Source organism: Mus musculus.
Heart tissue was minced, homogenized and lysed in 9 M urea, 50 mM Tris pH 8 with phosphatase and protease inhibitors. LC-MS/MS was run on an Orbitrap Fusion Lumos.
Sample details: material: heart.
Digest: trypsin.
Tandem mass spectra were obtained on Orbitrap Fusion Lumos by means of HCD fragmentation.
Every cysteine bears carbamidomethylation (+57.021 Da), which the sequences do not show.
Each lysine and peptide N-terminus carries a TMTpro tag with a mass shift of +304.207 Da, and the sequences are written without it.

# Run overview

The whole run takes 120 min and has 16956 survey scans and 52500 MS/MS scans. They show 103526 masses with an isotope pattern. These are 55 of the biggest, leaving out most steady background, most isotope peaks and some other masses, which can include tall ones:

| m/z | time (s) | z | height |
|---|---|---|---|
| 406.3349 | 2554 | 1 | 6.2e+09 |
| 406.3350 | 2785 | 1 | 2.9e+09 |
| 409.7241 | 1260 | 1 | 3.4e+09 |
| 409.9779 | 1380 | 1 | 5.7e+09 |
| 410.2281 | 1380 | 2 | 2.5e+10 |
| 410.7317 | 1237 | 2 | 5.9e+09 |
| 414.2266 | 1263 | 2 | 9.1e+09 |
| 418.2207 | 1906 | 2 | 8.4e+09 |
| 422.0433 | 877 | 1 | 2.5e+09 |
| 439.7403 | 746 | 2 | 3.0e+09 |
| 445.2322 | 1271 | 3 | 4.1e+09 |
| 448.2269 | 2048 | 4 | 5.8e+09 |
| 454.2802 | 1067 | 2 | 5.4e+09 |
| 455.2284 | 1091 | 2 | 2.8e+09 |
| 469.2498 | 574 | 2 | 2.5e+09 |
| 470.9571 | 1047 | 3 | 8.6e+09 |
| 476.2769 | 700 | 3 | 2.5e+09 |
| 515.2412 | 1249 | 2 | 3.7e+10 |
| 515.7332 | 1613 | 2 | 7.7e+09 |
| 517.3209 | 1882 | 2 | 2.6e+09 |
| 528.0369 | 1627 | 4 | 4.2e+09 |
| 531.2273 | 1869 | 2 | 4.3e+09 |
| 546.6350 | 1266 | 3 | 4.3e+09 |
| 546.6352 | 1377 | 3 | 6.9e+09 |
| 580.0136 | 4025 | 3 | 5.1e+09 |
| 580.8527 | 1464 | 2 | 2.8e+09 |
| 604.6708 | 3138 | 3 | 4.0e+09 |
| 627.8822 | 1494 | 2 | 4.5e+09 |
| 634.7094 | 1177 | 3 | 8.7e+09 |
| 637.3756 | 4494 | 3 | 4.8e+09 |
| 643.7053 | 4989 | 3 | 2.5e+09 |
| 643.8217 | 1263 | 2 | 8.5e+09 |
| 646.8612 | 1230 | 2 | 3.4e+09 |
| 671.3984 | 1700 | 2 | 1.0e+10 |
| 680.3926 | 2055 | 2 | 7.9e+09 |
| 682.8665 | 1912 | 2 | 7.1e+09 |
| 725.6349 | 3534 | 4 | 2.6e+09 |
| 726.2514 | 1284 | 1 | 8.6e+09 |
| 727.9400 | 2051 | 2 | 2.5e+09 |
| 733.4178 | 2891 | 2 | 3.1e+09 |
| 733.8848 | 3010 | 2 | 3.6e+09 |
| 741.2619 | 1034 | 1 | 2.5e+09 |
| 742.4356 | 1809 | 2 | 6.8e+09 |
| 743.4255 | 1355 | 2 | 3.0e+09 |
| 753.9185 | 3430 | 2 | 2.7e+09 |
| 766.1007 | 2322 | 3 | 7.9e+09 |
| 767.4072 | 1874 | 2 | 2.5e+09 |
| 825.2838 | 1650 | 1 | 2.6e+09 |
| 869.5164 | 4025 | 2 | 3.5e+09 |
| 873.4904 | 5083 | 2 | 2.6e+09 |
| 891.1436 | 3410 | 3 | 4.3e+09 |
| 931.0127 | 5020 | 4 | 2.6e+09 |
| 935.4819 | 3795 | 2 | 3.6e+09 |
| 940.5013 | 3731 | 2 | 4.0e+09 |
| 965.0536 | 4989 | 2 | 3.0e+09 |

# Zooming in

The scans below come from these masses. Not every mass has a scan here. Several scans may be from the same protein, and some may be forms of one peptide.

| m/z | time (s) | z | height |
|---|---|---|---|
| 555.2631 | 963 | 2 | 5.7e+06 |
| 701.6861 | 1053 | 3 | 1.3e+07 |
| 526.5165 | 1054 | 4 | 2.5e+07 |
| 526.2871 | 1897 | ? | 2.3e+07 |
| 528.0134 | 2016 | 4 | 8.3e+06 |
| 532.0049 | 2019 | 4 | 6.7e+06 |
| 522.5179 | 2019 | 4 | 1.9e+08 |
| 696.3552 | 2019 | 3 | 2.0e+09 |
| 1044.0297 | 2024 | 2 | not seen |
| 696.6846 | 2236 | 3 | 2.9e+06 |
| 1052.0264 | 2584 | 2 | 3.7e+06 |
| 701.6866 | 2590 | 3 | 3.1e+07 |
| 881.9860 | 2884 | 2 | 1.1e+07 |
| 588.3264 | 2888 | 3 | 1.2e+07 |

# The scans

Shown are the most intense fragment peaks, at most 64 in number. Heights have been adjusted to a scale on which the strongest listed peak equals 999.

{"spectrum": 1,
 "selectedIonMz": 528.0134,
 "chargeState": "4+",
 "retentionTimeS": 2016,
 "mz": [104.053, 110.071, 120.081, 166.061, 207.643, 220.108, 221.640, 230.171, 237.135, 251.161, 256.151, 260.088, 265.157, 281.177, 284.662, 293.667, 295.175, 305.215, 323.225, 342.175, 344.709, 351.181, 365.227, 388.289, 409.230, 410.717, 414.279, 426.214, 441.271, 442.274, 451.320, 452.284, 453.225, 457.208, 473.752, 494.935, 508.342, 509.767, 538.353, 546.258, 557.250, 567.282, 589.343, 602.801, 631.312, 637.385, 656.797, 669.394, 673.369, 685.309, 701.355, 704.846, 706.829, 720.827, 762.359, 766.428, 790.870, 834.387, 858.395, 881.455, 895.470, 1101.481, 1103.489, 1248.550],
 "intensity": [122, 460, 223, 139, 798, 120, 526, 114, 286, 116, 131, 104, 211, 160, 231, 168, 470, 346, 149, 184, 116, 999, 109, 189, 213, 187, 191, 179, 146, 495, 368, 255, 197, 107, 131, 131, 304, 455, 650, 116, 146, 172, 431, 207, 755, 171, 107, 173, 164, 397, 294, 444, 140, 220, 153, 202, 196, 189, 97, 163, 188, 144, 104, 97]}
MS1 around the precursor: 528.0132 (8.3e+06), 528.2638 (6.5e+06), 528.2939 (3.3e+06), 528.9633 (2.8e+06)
Marked peaks:
mz,ion
451.320,y(1) +K
538.353,y(2) +S
669.394,y(3) +M
567.282,y(8)²⁺
602.801,y(9)²⁺ +A
631.312,y(10)²⁺ +G
704.846,y(11)²⁺ +F
762.359,y(12)²⁺ +D
790.870,y(13)²⁺ +G
834.387,y(14)²⁺ +S
442.274,b(1) +H
221.640,b(1)²⁺
265.157,b(2)²⁺ +S
293.667,b(3)²⁺ +G
701.355,b(4) +D
351.181,b(4)²⁺
453.225,b(6)²⁺ +FG
557.250,b(8)²⁺ +AD[Cation:Na]
656.797,b(10)²⁺ +AQ
685.309,b(11)²⁺ +G
720.827,b(12)²⁺ +A
256.151,b(2)-H2O²⁺
284.662,b(3)-H2O²⁺
342.175,b(4)-H2O²⁺
414.279,a(1)
260.088,internal SGD
104.053,imm M
110.071,imm H
120.081,imm F
305.215,whole tag
Rank 1: HSGDFGADAQGAMSK with a sodium ion in place of a proton (+21.982 Da) (unlocalised) (0.90)
Source protein: Myoglobin (Mb, P04247)

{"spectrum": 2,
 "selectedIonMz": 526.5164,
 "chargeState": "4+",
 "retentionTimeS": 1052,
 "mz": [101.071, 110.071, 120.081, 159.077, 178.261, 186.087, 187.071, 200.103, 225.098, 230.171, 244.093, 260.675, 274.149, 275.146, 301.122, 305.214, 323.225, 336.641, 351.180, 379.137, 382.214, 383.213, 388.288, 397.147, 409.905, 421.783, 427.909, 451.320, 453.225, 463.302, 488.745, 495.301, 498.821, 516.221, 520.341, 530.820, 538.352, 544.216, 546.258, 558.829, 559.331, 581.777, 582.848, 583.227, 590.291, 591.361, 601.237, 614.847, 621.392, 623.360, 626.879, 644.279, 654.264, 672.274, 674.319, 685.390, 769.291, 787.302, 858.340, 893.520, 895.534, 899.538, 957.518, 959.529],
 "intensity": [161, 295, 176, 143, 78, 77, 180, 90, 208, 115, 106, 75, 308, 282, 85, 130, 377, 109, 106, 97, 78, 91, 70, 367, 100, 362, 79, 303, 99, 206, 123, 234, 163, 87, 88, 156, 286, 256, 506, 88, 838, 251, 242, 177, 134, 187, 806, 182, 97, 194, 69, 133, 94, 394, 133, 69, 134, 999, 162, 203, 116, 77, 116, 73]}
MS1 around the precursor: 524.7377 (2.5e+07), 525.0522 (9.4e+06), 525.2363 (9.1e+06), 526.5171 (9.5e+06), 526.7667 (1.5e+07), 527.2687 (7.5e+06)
Compared with scan 1, this peptide measures about 5.99 Da lighter. The peaks in common include that scan's b(4)²⁺, b(6)²⁺, y(1) and y(2).
Marked peaks:
mz,ion
451.320,y(1) +K
538.352,y(2) +S
685.390,y(3) +M[Oxidation]
351.180,b(4)²⁺
453.225,b(6)²⁺ +FG
488.745,b(7)²⁺ +A
546.258,b(8)²⁺ +D
581.777,b(9)²⁺ +A
674.319,b(11)²⁺ +QG
520.341,y(2)-H2O
260.675,y(2)-H2O²⁺
621.392,y(3)-CH4SO
101.071,imm Q
110.071,imm H
120.081,imm F
305.214,whole tag
Rank 1: HSGDFGADAQGAM[Oxidation]SK (0.99)
Source protein: Myoglobin (Mb, P04247)

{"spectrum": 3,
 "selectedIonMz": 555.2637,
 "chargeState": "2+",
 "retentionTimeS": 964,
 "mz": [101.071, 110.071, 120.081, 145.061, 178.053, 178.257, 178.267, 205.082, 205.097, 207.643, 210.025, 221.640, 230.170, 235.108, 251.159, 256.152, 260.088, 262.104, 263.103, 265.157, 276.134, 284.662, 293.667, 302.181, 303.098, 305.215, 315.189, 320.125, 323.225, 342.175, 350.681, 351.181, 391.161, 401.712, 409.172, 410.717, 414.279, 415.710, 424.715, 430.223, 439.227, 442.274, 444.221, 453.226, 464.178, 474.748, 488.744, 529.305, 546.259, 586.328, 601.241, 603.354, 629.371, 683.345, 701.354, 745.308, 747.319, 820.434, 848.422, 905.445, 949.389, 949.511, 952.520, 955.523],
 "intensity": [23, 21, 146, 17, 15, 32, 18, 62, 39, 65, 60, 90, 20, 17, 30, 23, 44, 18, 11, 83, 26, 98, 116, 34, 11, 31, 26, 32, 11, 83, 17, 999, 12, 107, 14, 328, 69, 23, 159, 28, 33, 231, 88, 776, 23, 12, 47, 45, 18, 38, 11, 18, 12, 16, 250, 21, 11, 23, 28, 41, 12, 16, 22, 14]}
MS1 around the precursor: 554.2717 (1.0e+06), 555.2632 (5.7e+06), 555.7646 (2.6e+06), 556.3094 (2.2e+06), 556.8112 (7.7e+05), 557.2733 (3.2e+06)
Relative to scan 2, this peptide measures about 993.52 Da lighter. Shared peaks include that scan's b(4)²⁺, b(6)²⁺ and b(7)²⁺.
Marked peaks:
mz,ion
205.082,y(2) +AD
262.104,y(3) +G
409.172,y(4) +F
442.274,b(1) +H
529.305,b(2) +S
586.328,b(3) +G
701.354,b(4) +D
351.181,b(4)²⁺
848.422,b(5) +F
424.715,b(5)²⁺
905.445,b(6) +G
453.226,b(6)²⁺
488.744,b(7)²⁺ +A
391.161,y(4)-H2O
683.345,b(4)-H2O
342.175,b(4)-H2O²⁺
415.710,b(5)-H2O²⁺
444.221,b(6)-H2O²⁺
414.279,a(1)
546.259,precursor-H2O²⁺
145.061,internal SG
205.097,internal FG
235.108,internal DF-CO
260.088,internal SGD
263.103,internal DF
276.134,internal FGA
320.125,internal GDF
110.071,imm H
120.081,imm F
305.215,whole tag
Rank 1: HSGDFGAD (0.99)
Source protein: Myoglobin (Mb, P04247)

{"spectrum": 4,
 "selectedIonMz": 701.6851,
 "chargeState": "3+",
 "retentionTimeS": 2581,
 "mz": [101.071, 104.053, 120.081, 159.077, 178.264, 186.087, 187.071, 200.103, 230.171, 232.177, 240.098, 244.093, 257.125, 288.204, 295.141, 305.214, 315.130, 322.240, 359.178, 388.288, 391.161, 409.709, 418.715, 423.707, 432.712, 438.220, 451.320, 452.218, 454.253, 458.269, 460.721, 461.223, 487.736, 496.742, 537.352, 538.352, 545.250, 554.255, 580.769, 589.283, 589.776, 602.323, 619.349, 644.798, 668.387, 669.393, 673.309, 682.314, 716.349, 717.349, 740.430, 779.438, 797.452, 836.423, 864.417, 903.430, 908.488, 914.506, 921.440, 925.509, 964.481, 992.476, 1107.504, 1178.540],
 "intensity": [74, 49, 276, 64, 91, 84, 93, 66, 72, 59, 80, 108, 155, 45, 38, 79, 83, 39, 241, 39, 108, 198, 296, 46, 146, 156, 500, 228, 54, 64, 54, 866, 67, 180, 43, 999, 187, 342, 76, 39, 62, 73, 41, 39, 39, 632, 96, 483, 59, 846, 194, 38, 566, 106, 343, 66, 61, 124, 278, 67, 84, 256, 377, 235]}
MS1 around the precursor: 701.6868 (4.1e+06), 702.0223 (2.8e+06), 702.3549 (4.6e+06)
Compared with scan 1, this peptide measures about 5.99 Da lighter. Shared peaks include that scan's y(1), y(2) and y(3). Shifted by that mass, divided by the ion's charge: scan 1's b(8)²⁺ to 554.255, b(11)²⁺ to 682.314.
Marked peaks:
mz,ion
451.320,y(1) +K
538.352,y(2) +S
669.393,y(3) +M
740.430,y(4) +A
797.452,y(5) +G
925.509,y(6) +Q
458.269,b(1) +H[Oxidation]
602.323,b(3) +SG
717.349,b(4) +D
359.178,b(4)²⁺
864.417,b(5) +F
432.712,b(5)²⁺
921.440,b(6) +G
461.223,b(6)²⁺
992.476,b(7) +A
496.742,b(7)²⁺
1107.504,b(8) +D
554.255,b(8)²⁺
1178.540,b(9) +A
589.776,b(9)²⁺
682.314,b(11)²⁺ +QG
779.438,y(5)-H2O
908.488,y(6)-NH3
454.253,y(6)-H2O²⁺
423.707,b(5)-H2O²⁺
903.430,b(6)-H2O
452.218,b(6)-H2O²⁺
487.736,b(7)-H2O²⁺
545.250,b(8)-H2O²⁺
580.769,b(9)-H2O²⁺
644.798,b(10)-H2O²⁺
673.309,b(11)-H2O²⁺
836.423,a(5)
964.481,a(7)
159.077,internal AD-CO
186.087,internal QG
187.071,internal AD
200.103,internal AQ
244.093,internal GAD
257.125,internal AQG
315.130,internal DAQ
391.161,internal DFGA
101.071,imm Q
104.053,imm M
120.081,imm F
305.214,whole tag
Rank 1: H[Oxidation]SGDFGADAQGAMSK (0.90)
Source protein: Myoglobin (Mb, P04247)

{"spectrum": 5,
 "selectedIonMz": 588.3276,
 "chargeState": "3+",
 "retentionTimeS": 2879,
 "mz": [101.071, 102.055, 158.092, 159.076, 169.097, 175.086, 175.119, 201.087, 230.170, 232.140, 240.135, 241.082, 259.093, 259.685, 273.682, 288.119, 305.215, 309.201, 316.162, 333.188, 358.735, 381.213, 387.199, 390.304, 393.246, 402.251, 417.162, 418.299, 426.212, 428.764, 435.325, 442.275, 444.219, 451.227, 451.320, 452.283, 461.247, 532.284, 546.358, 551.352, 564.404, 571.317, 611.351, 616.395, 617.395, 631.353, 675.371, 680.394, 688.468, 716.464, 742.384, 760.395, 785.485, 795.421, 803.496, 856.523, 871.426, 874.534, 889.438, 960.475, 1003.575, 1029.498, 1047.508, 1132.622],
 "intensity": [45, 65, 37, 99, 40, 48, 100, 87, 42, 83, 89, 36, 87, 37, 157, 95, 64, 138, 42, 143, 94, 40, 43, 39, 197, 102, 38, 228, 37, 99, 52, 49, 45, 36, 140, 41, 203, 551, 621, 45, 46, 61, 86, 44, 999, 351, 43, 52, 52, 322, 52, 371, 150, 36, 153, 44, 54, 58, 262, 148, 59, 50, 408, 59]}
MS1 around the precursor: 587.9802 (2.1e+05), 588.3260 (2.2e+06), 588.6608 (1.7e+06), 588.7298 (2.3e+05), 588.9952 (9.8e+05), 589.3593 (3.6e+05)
Marked peaks:
mz,ion
175.119,y(1) +R
232.140,y(2) +G
333.188,y(3) +T
461.247,y(4) +Q
532.284,y(5) +A
631.353,y(6) +V
760.395,y(7) +E
889.438,y(8) +E
960.475,y(9) +A
1047.508,y(10) +S
418.299,b(1) +L
546.358,b(2) +Q
617.395,b(3) +A
716.464,b(4) +V
803.496,b(5) +S
874.534,b(6) +A
1003.575,b(7) +E
1132.622,b(8) +E
158.092,y(1)-NH3
316.162,y(3)-NH3
444.219,y(4)-NH3
742.384,y(7)-H2O
871.426,y(8)-H2O
1029.498,y(10)-H2O
785.485,b(5)-H2O
856.523,b(6)-H2O
390.304,a(1)
688.468,a(4)
159.076,internal SA
201.087,internal AE
241.082,internal EE-H2O
259.093,internal EE
288.119,internal SAE
417.162,internal SAEE
101.071,imm Q
102.055,imm E
305.215,whole tag
Rank 1: LQAVSAEEVAQTGR (0.99)
Source protein: L-threonine aldolase (Tha1, Q6XPS7)

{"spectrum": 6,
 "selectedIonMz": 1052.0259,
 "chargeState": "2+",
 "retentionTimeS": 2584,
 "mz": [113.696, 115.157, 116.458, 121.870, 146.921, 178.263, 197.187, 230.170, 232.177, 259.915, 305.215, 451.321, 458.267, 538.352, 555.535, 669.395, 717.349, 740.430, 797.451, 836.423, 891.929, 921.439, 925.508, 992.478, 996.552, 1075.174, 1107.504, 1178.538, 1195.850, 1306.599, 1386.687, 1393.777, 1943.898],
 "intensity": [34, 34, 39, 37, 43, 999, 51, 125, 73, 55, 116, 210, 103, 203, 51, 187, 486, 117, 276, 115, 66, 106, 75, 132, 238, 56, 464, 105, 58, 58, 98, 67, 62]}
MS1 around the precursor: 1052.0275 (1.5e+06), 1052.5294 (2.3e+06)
The same neutral mass as scan 4, at another charge and at about the same time. The peaks in common include that scan's b(8), b(9), y(1), y(2), y(3), y(4), y(5) and y(6).
Marked peaks:
mz,ion
451.321,y(1) +K
538.352,y(2) +S
669.395,y(3) +M
740.430,y(4) +A
797.451,y(5) +G
925.508,y(6) +Q
996.552,y(7) +A
458.267,b(1) +H[Oxidation]
717.349,b(4) +SGD
921.439,b(6) +FG
992.478,b(7) +A
1107.504,b(8) +D
1178.538,b(9) +A
1306.599,b(10) +Q
305.215,whole tag
Rank 1: H[Oxidation]SGDFGADAQGAMSK (0.90)
Source protein: Myoglobin (Mb, P04247)

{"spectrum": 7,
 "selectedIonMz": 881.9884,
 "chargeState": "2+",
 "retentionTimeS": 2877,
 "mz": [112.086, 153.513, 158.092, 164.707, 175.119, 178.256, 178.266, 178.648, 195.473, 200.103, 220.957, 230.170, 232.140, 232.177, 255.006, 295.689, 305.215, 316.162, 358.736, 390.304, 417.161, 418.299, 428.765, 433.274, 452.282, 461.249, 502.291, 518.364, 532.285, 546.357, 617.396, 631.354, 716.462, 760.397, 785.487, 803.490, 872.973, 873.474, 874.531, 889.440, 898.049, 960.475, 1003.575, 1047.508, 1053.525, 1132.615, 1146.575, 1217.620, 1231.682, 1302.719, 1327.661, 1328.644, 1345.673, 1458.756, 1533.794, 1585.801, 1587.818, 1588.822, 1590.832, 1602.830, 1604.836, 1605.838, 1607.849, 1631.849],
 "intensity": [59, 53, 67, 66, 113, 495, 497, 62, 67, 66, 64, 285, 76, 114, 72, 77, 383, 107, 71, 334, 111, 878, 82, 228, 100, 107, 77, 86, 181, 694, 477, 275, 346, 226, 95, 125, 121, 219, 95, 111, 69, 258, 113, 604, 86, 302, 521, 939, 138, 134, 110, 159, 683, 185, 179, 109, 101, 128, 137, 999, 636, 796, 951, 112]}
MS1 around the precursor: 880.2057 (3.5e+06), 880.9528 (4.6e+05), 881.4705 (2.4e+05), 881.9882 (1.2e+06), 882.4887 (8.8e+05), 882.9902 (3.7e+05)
The same neutral mass as scan 5, in a different charge state and at about the same time. Recurring here: that scan's y(2), y(4), y(5), y(6), y(7), y(8), y(9) and y(10).
Marked peaks:
mz,ion
175.119,y(1) +R
232.140,y(2) +G
461.249,y(4) +QT
532.285,y(5) +A
631.354,y(6) +V
760.397,y(7) +E
889.440,y(8) +E
960.475,y(9) +A
1047.508,y(10) +S
1146.575,y(11) +V
1217.620,y(12) +A
1345.673,y(13) +Q
418.299,b(1) +L
546.357,b(2) +Q
617.396,b(3) +A
716.462,b(4) +V
803.490,b(5) +S
874.531,b(6) +A
1003.575,b(7) +E
1132.615,b(8) +E
1231.682,b(9) +V
1302.719,b(10) +A
158.092,y(1)-NH3
316.162,y(3)-NH3
1327.661,y(13)-H2O
1328.644,y(13)-NH3
785.487,b(5)-H2O
390.304,a(1)
518.364,a(2)
872.973,precursor-H2O²⁺
873.474,precursor-NH3²⁺
200.103,internal QA
417.161,internal SAEE
112.086,imm R-NH3
305.215,whole tag
Rank 1: LQAVSAEEVAQTGR (0.99)
Source protein: L-threonine aldolase (Tha1, Q6XPS7)

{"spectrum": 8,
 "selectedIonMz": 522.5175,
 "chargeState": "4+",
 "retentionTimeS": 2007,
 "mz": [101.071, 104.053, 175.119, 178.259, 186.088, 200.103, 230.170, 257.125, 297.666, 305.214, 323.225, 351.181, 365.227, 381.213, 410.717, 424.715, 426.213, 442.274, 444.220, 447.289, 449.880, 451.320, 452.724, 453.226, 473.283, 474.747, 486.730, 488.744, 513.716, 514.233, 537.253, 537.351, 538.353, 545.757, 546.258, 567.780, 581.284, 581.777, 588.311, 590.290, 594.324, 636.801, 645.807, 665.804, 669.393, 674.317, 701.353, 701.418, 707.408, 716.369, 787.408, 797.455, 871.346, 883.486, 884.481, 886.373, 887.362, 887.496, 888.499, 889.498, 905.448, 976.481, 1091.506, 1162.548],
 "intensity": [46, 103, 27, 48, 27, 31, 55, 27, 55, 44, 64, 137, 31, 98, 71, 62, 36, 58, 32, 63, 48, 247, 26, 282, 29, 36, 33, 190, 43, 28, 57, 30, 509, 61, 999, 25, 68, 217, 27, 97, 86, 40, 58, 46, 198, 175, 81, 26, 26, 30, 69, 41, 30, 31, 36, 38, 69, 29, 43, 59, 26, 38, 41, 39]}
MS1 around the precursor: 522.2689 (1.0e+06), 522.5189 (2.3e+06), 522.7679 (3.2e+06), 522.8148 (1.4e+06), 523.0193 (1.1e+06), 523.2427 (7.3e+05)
Against scan 4, the neutral mass is about 15.99 Da lighter. The peaks in common include that scan's y(1), y(2), y(3) and y(5). Shifted by that mass, divided by the ion's charge: scan 4's b(1) to 442.274, b(4) to 701.353, b(4)²⁺ to 351.181, b(5)²⁺ to 424.715, b(6) to 905.448.
Marked peaks:
mz,ion
451.320,y(1) +K
538.353,y(2) +S
669.393,y(3) +M
797.455,y(5) +GA
442.274,b(1) +H
701.353,b(4) +SGD
351.181,b(4)²⁺
424.715,b(5)²⁺ +F
905.448,b(6) +G
453.226,b(6)²⁺
976.481,b(7) +A
488.744,b(7)²⁺
1091.506,b(8) +D
546.258,b(8)²⁺
1162.548,b(9) +A
581.777,b(9)²⁺
645.807,b(10)²⁺ +Q
674.317,b(11)²⁺ +G
444.220,b(6)-H2O²⁺
537.253,b(8)-H2O²⁺
636.801,b(10)-H2O²⁺
665.804,b(11)-NH3²⁺
186.088,internal QG
200.103,internal AQ
257.125,internal AQG
101.071,imm Q
104.053,imm M
305.214,whole tag
Rank 1: HSGDFGADAQGAMSK (0.99)
Source protein: Myoglobin (Mb, P04247)

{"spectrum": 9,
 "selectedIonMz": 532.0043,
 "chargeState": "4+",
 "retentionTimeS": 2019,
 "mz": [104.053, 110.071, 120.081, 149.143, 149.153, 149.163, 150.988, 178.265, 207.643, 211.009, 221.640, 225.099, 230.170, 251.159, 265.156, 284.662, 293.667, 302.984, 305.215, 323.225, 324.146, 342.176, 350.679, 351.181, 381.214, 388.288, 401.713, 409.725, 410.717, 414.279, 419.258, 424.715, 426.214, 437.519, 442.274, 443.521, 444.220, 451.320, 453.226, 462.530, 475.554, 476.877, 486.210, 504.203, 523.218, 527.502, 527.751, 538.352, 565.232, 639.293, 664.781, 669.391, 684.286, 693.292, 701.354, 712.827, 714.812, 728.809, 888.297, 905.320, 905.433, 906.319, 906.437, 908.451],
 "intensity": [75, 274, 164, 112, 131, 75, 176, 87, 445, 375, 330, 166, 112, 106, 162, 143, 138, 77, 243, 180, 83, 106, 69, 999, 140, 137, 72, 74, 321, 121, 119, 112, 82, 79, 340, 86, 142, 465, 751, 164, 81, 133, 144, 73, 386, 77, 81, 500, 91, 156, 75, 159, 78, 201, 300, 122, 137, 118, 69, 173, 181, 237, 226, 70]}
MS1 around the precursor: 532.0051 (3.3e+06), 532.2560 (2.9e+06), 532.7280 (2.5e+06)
Against scan 8, the neutral mass is about 37.95 Da heavier. Recurring here: that scan's b(1), b(4), b(4)²⁺, b(5)²⁺, b(6)²⁺, y(1), y(2) and y(3). Moved by the same mass, divided by the ion's charge: scan 8's b(8)²⁺ to 565.232, b(10)²⁺ to 664.781, b(11)²⁺ to 693.292.
Marked peaks:
mz,ion
451.320,y(1) +K
538.352,y(2) +S
669.391,y(3) +M
639.293,y(10)²⁺
712.827,y(11)²⁺ +F
442.274,b(1) +H
221.640,b(1)²⁺
265.156,b(2)²⁺ +S
293.667,b(3)²⁺ +G
701.354,b(4) +D
351.181,b(4)²⁺
424.715,b(5)²⁺ +F
453.226,b(6)²⁺ +G
565.232,b(8)²⁺ +AD[Cation:Ca]
664.781,b(10)²⁺ +AQ
693.292,b(11)²⁺ +G
728.809,b(12)²⁺ +A
284.662,b(3)-H2O²⁺
342.176,b(4)-H2O²⁺
444.220,b(6)-H2O²⁺
684.286,b(11)-H2O²⁺
414.279,a(1)
527.502,precursor-H2O⁴⁺
527.751,precursor-NH3⁴⁺
104.053,imm M
110.071,imm H
120.081,imm F
305.215,whole tag
Rank 1: HSGDFGADAQGAMSK and a calcium ion in place of two protons (+37.947 Da), position not fixed by the fragments (0.90)
Source protein: Myoglobin (Mb, P04247)

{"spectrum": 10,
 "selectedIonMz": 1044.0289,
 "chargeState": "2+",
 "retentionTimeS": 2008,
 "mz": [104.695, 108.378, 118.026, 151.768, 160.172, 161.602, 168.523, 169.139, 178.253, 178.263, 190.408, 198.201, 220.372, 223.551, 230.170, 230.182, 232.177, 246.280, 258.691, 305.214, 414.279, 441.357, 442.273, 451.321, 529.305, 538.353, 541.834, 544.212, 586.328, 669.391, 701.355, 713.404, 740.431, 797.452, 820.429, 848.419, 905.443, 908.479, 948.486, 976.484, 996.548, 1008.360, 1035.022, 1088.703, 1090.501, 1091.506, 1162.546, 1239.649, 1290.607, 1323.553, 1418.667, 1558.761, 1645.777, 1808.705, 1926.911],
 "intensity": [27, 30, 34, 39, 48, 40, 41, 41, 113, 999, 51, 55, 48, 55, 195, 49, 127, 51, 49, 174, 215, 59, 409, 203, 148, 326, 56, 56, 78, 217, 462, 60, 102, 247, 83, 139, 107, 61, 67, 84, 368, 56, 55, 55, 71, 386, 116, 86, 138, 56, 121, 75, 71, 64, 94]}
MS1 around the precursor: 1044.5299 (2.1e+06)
The same neutral mass as scan 8, at another charge and at about the same time. Shared peaks include scan 8's b(6), b(7), b(8), b(9), y(1), y(2), y(3) and y(5).
Marked peaks:
mz,ion
451.321,y(1) +K
538.353,y(2) +S
669.391,y(3) +M
740.431,y(4) +A
797.452,y(5) +G
996.548,y(7) +AQ
1558.761,y(13)
1645.777,y(14) +S
442.273,b(1) +H
529.305,b(2) +S
586.328,b(3) +G
701.355,b(4) +D
848.419,b(5) +F
905.443,b(6) +G
976.484,b(7) +A
1091.506,b(8) +D
1162.546,b(9) +A
1290.607,b(10) +Q
1418.667,b(12) +GA
908.479,y(6)-NH3
414.279,a(1)
820.429,a(5)
948.486,a(7)
1035.022,precursor-H2O²⁺
305.214,whole tag
Rank 1: HSGDFGADAQGAMSK (0.99)
Source protein: Myoglobin (Mb, P04247)

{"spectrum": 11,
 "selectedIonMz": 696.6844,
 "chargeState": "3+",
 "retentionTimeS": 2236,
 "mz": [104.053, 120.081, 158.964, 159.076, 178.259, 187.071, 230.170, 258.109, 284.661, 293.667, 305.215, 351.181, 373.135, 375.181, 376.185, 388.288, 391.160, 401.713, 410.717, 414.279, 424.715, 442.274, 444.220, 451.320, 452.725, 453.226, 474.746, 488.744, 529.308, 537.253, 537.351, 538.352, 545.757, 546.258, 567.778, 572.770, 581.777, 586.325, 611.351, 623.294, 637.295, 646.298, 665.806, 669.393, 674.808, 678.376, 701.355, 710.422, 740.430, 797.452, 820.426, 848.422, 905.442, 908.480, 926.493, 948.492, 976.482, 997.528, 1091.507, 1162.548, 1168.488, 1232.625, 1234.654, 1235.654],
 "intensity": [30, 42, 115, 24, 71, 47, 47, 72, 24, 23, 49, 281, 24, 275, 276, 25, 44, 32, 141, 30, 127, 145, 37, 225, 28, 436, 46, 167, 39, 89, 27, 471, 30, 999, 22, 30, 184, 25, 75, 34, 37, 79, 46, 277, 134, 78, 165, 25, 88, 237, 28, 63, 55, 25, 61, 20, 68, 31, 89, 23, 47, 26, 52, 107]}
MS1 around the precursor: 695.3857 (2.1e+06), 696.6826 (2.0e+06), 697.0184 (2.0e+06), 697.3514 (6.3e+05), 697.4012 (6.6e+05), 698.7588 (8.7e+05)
Compared with scan 10, this peptide measures about 0.99 Da heavier. The peaks in common include that scan's b(7), b(8), b(9), y(1), y(2), y(3), y(4) and y(5). Moved by the same mass: scan 10's y(7) to 997.528.
Marked peaks:
mz,ion
451.320,y(1) +K
538.352,y(2) +S
669.393,y(3) +M
740.430,y(4) +A
797.452,y(5) +G
926.493,y(6) +Q[Deamidated]
997.528,y(7) +A
442.274,b(1) +H
529.308,b(2) +S
586.325,b(3) +G
293.667,b(3)²⁺
701.355,b(4) +D
351.181,b(4)²⁺
848.422,b(5) +F
424.715,b(5)²⁺
905.442,b(6) +G
453.226,b(6)²⁺
976.482,b(7) +A
488.744,b(7)²⁺
1091.507,b(8) +D
546.258,b(8)²⁺
1162.548,b(9) +A
581.777,b(9)²⁺
646.298,b(10)²⁺ +Q[Deamidated]
674.808,b(11)²⁺ +G
908.480,y(6)-H2O
284.661,b(3)-H2O²⁺
444.220,b(6)-H2O²⁺
537.253,b(8)-H2O²⁺
572.770,b(9)-H2O²⁺
637.295,b(10)-H2O²⁺
665.806,b(11)-H2O²⁺
414.279,a(1)
820.426,a(5)
948.492,a(7)
159.076,internal AD-CO
187.071,internal AD
258.109,internal ADA
373.135,internal DAQ[Deamidated]G
391.160,internal DFGA
104.053,imm M
120.081,imm F
305.215,whole tag
Rank 1: HSGDFGADAQ[Deamidated]GAMSK (0.99)
Source protein: Myoglobin (Mb, P04247)

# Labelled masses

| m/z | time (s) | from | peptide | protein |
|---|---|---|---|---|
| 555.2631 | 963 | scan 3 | HSGDFGAD | Mb |
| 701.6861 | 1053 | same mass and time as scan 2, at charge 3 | HSGDFGADAQGAM[Oxidation]SK | Mb |
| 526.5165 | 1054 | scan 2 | HSGDFGADAQGAM[Oxidation]SK | Mb |
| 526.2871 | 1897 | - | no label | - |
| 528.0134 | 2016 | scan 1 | HSGDFGADAQGAMSK plus a sodium ion in place of a proton (+21.982 Da), site not determined | Mb |
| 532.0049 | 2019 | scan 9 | HSGDFGADAQGAMSK, carrying a calcium ion in place of two protons (+37.947 Da) at an undetermined site | Mb |
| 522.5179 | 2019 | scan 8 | HSGDFGADAQGAMSK | Mb |
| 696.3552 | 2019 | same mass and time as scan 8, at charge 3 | HSGDFGADAQGAMSK | Mb |
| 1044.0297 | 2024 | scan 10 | HSGDFGADAQGAMSK | Mb |
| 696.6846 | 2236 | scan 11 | HSGDFGADAQ[Deamidated]GAMSK | Mb |
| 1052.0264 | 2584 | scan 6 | H[Oxidation]SGDFGADAQGAMSK | Mb |
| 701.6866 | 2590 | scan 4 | H[Oxidation]SGDFGADAQGAMSK | Mb |
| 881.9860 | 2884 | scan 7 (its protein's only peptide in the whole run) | LQAVSAEEVAQTGR | Tha1 (rests on one peptide) |
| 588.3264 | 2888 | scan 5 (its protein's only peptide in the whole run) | LQAVSAEEVAQTGR | Tha1 (rests on one peptide) |

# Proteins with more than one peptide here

- Scans 1, 2, 3, 4, 6, 8, 9, 10 and 11: 2 peptides of Myoglobin (Mb, P04247). These scans cover residues 120-134 of its 154 residues.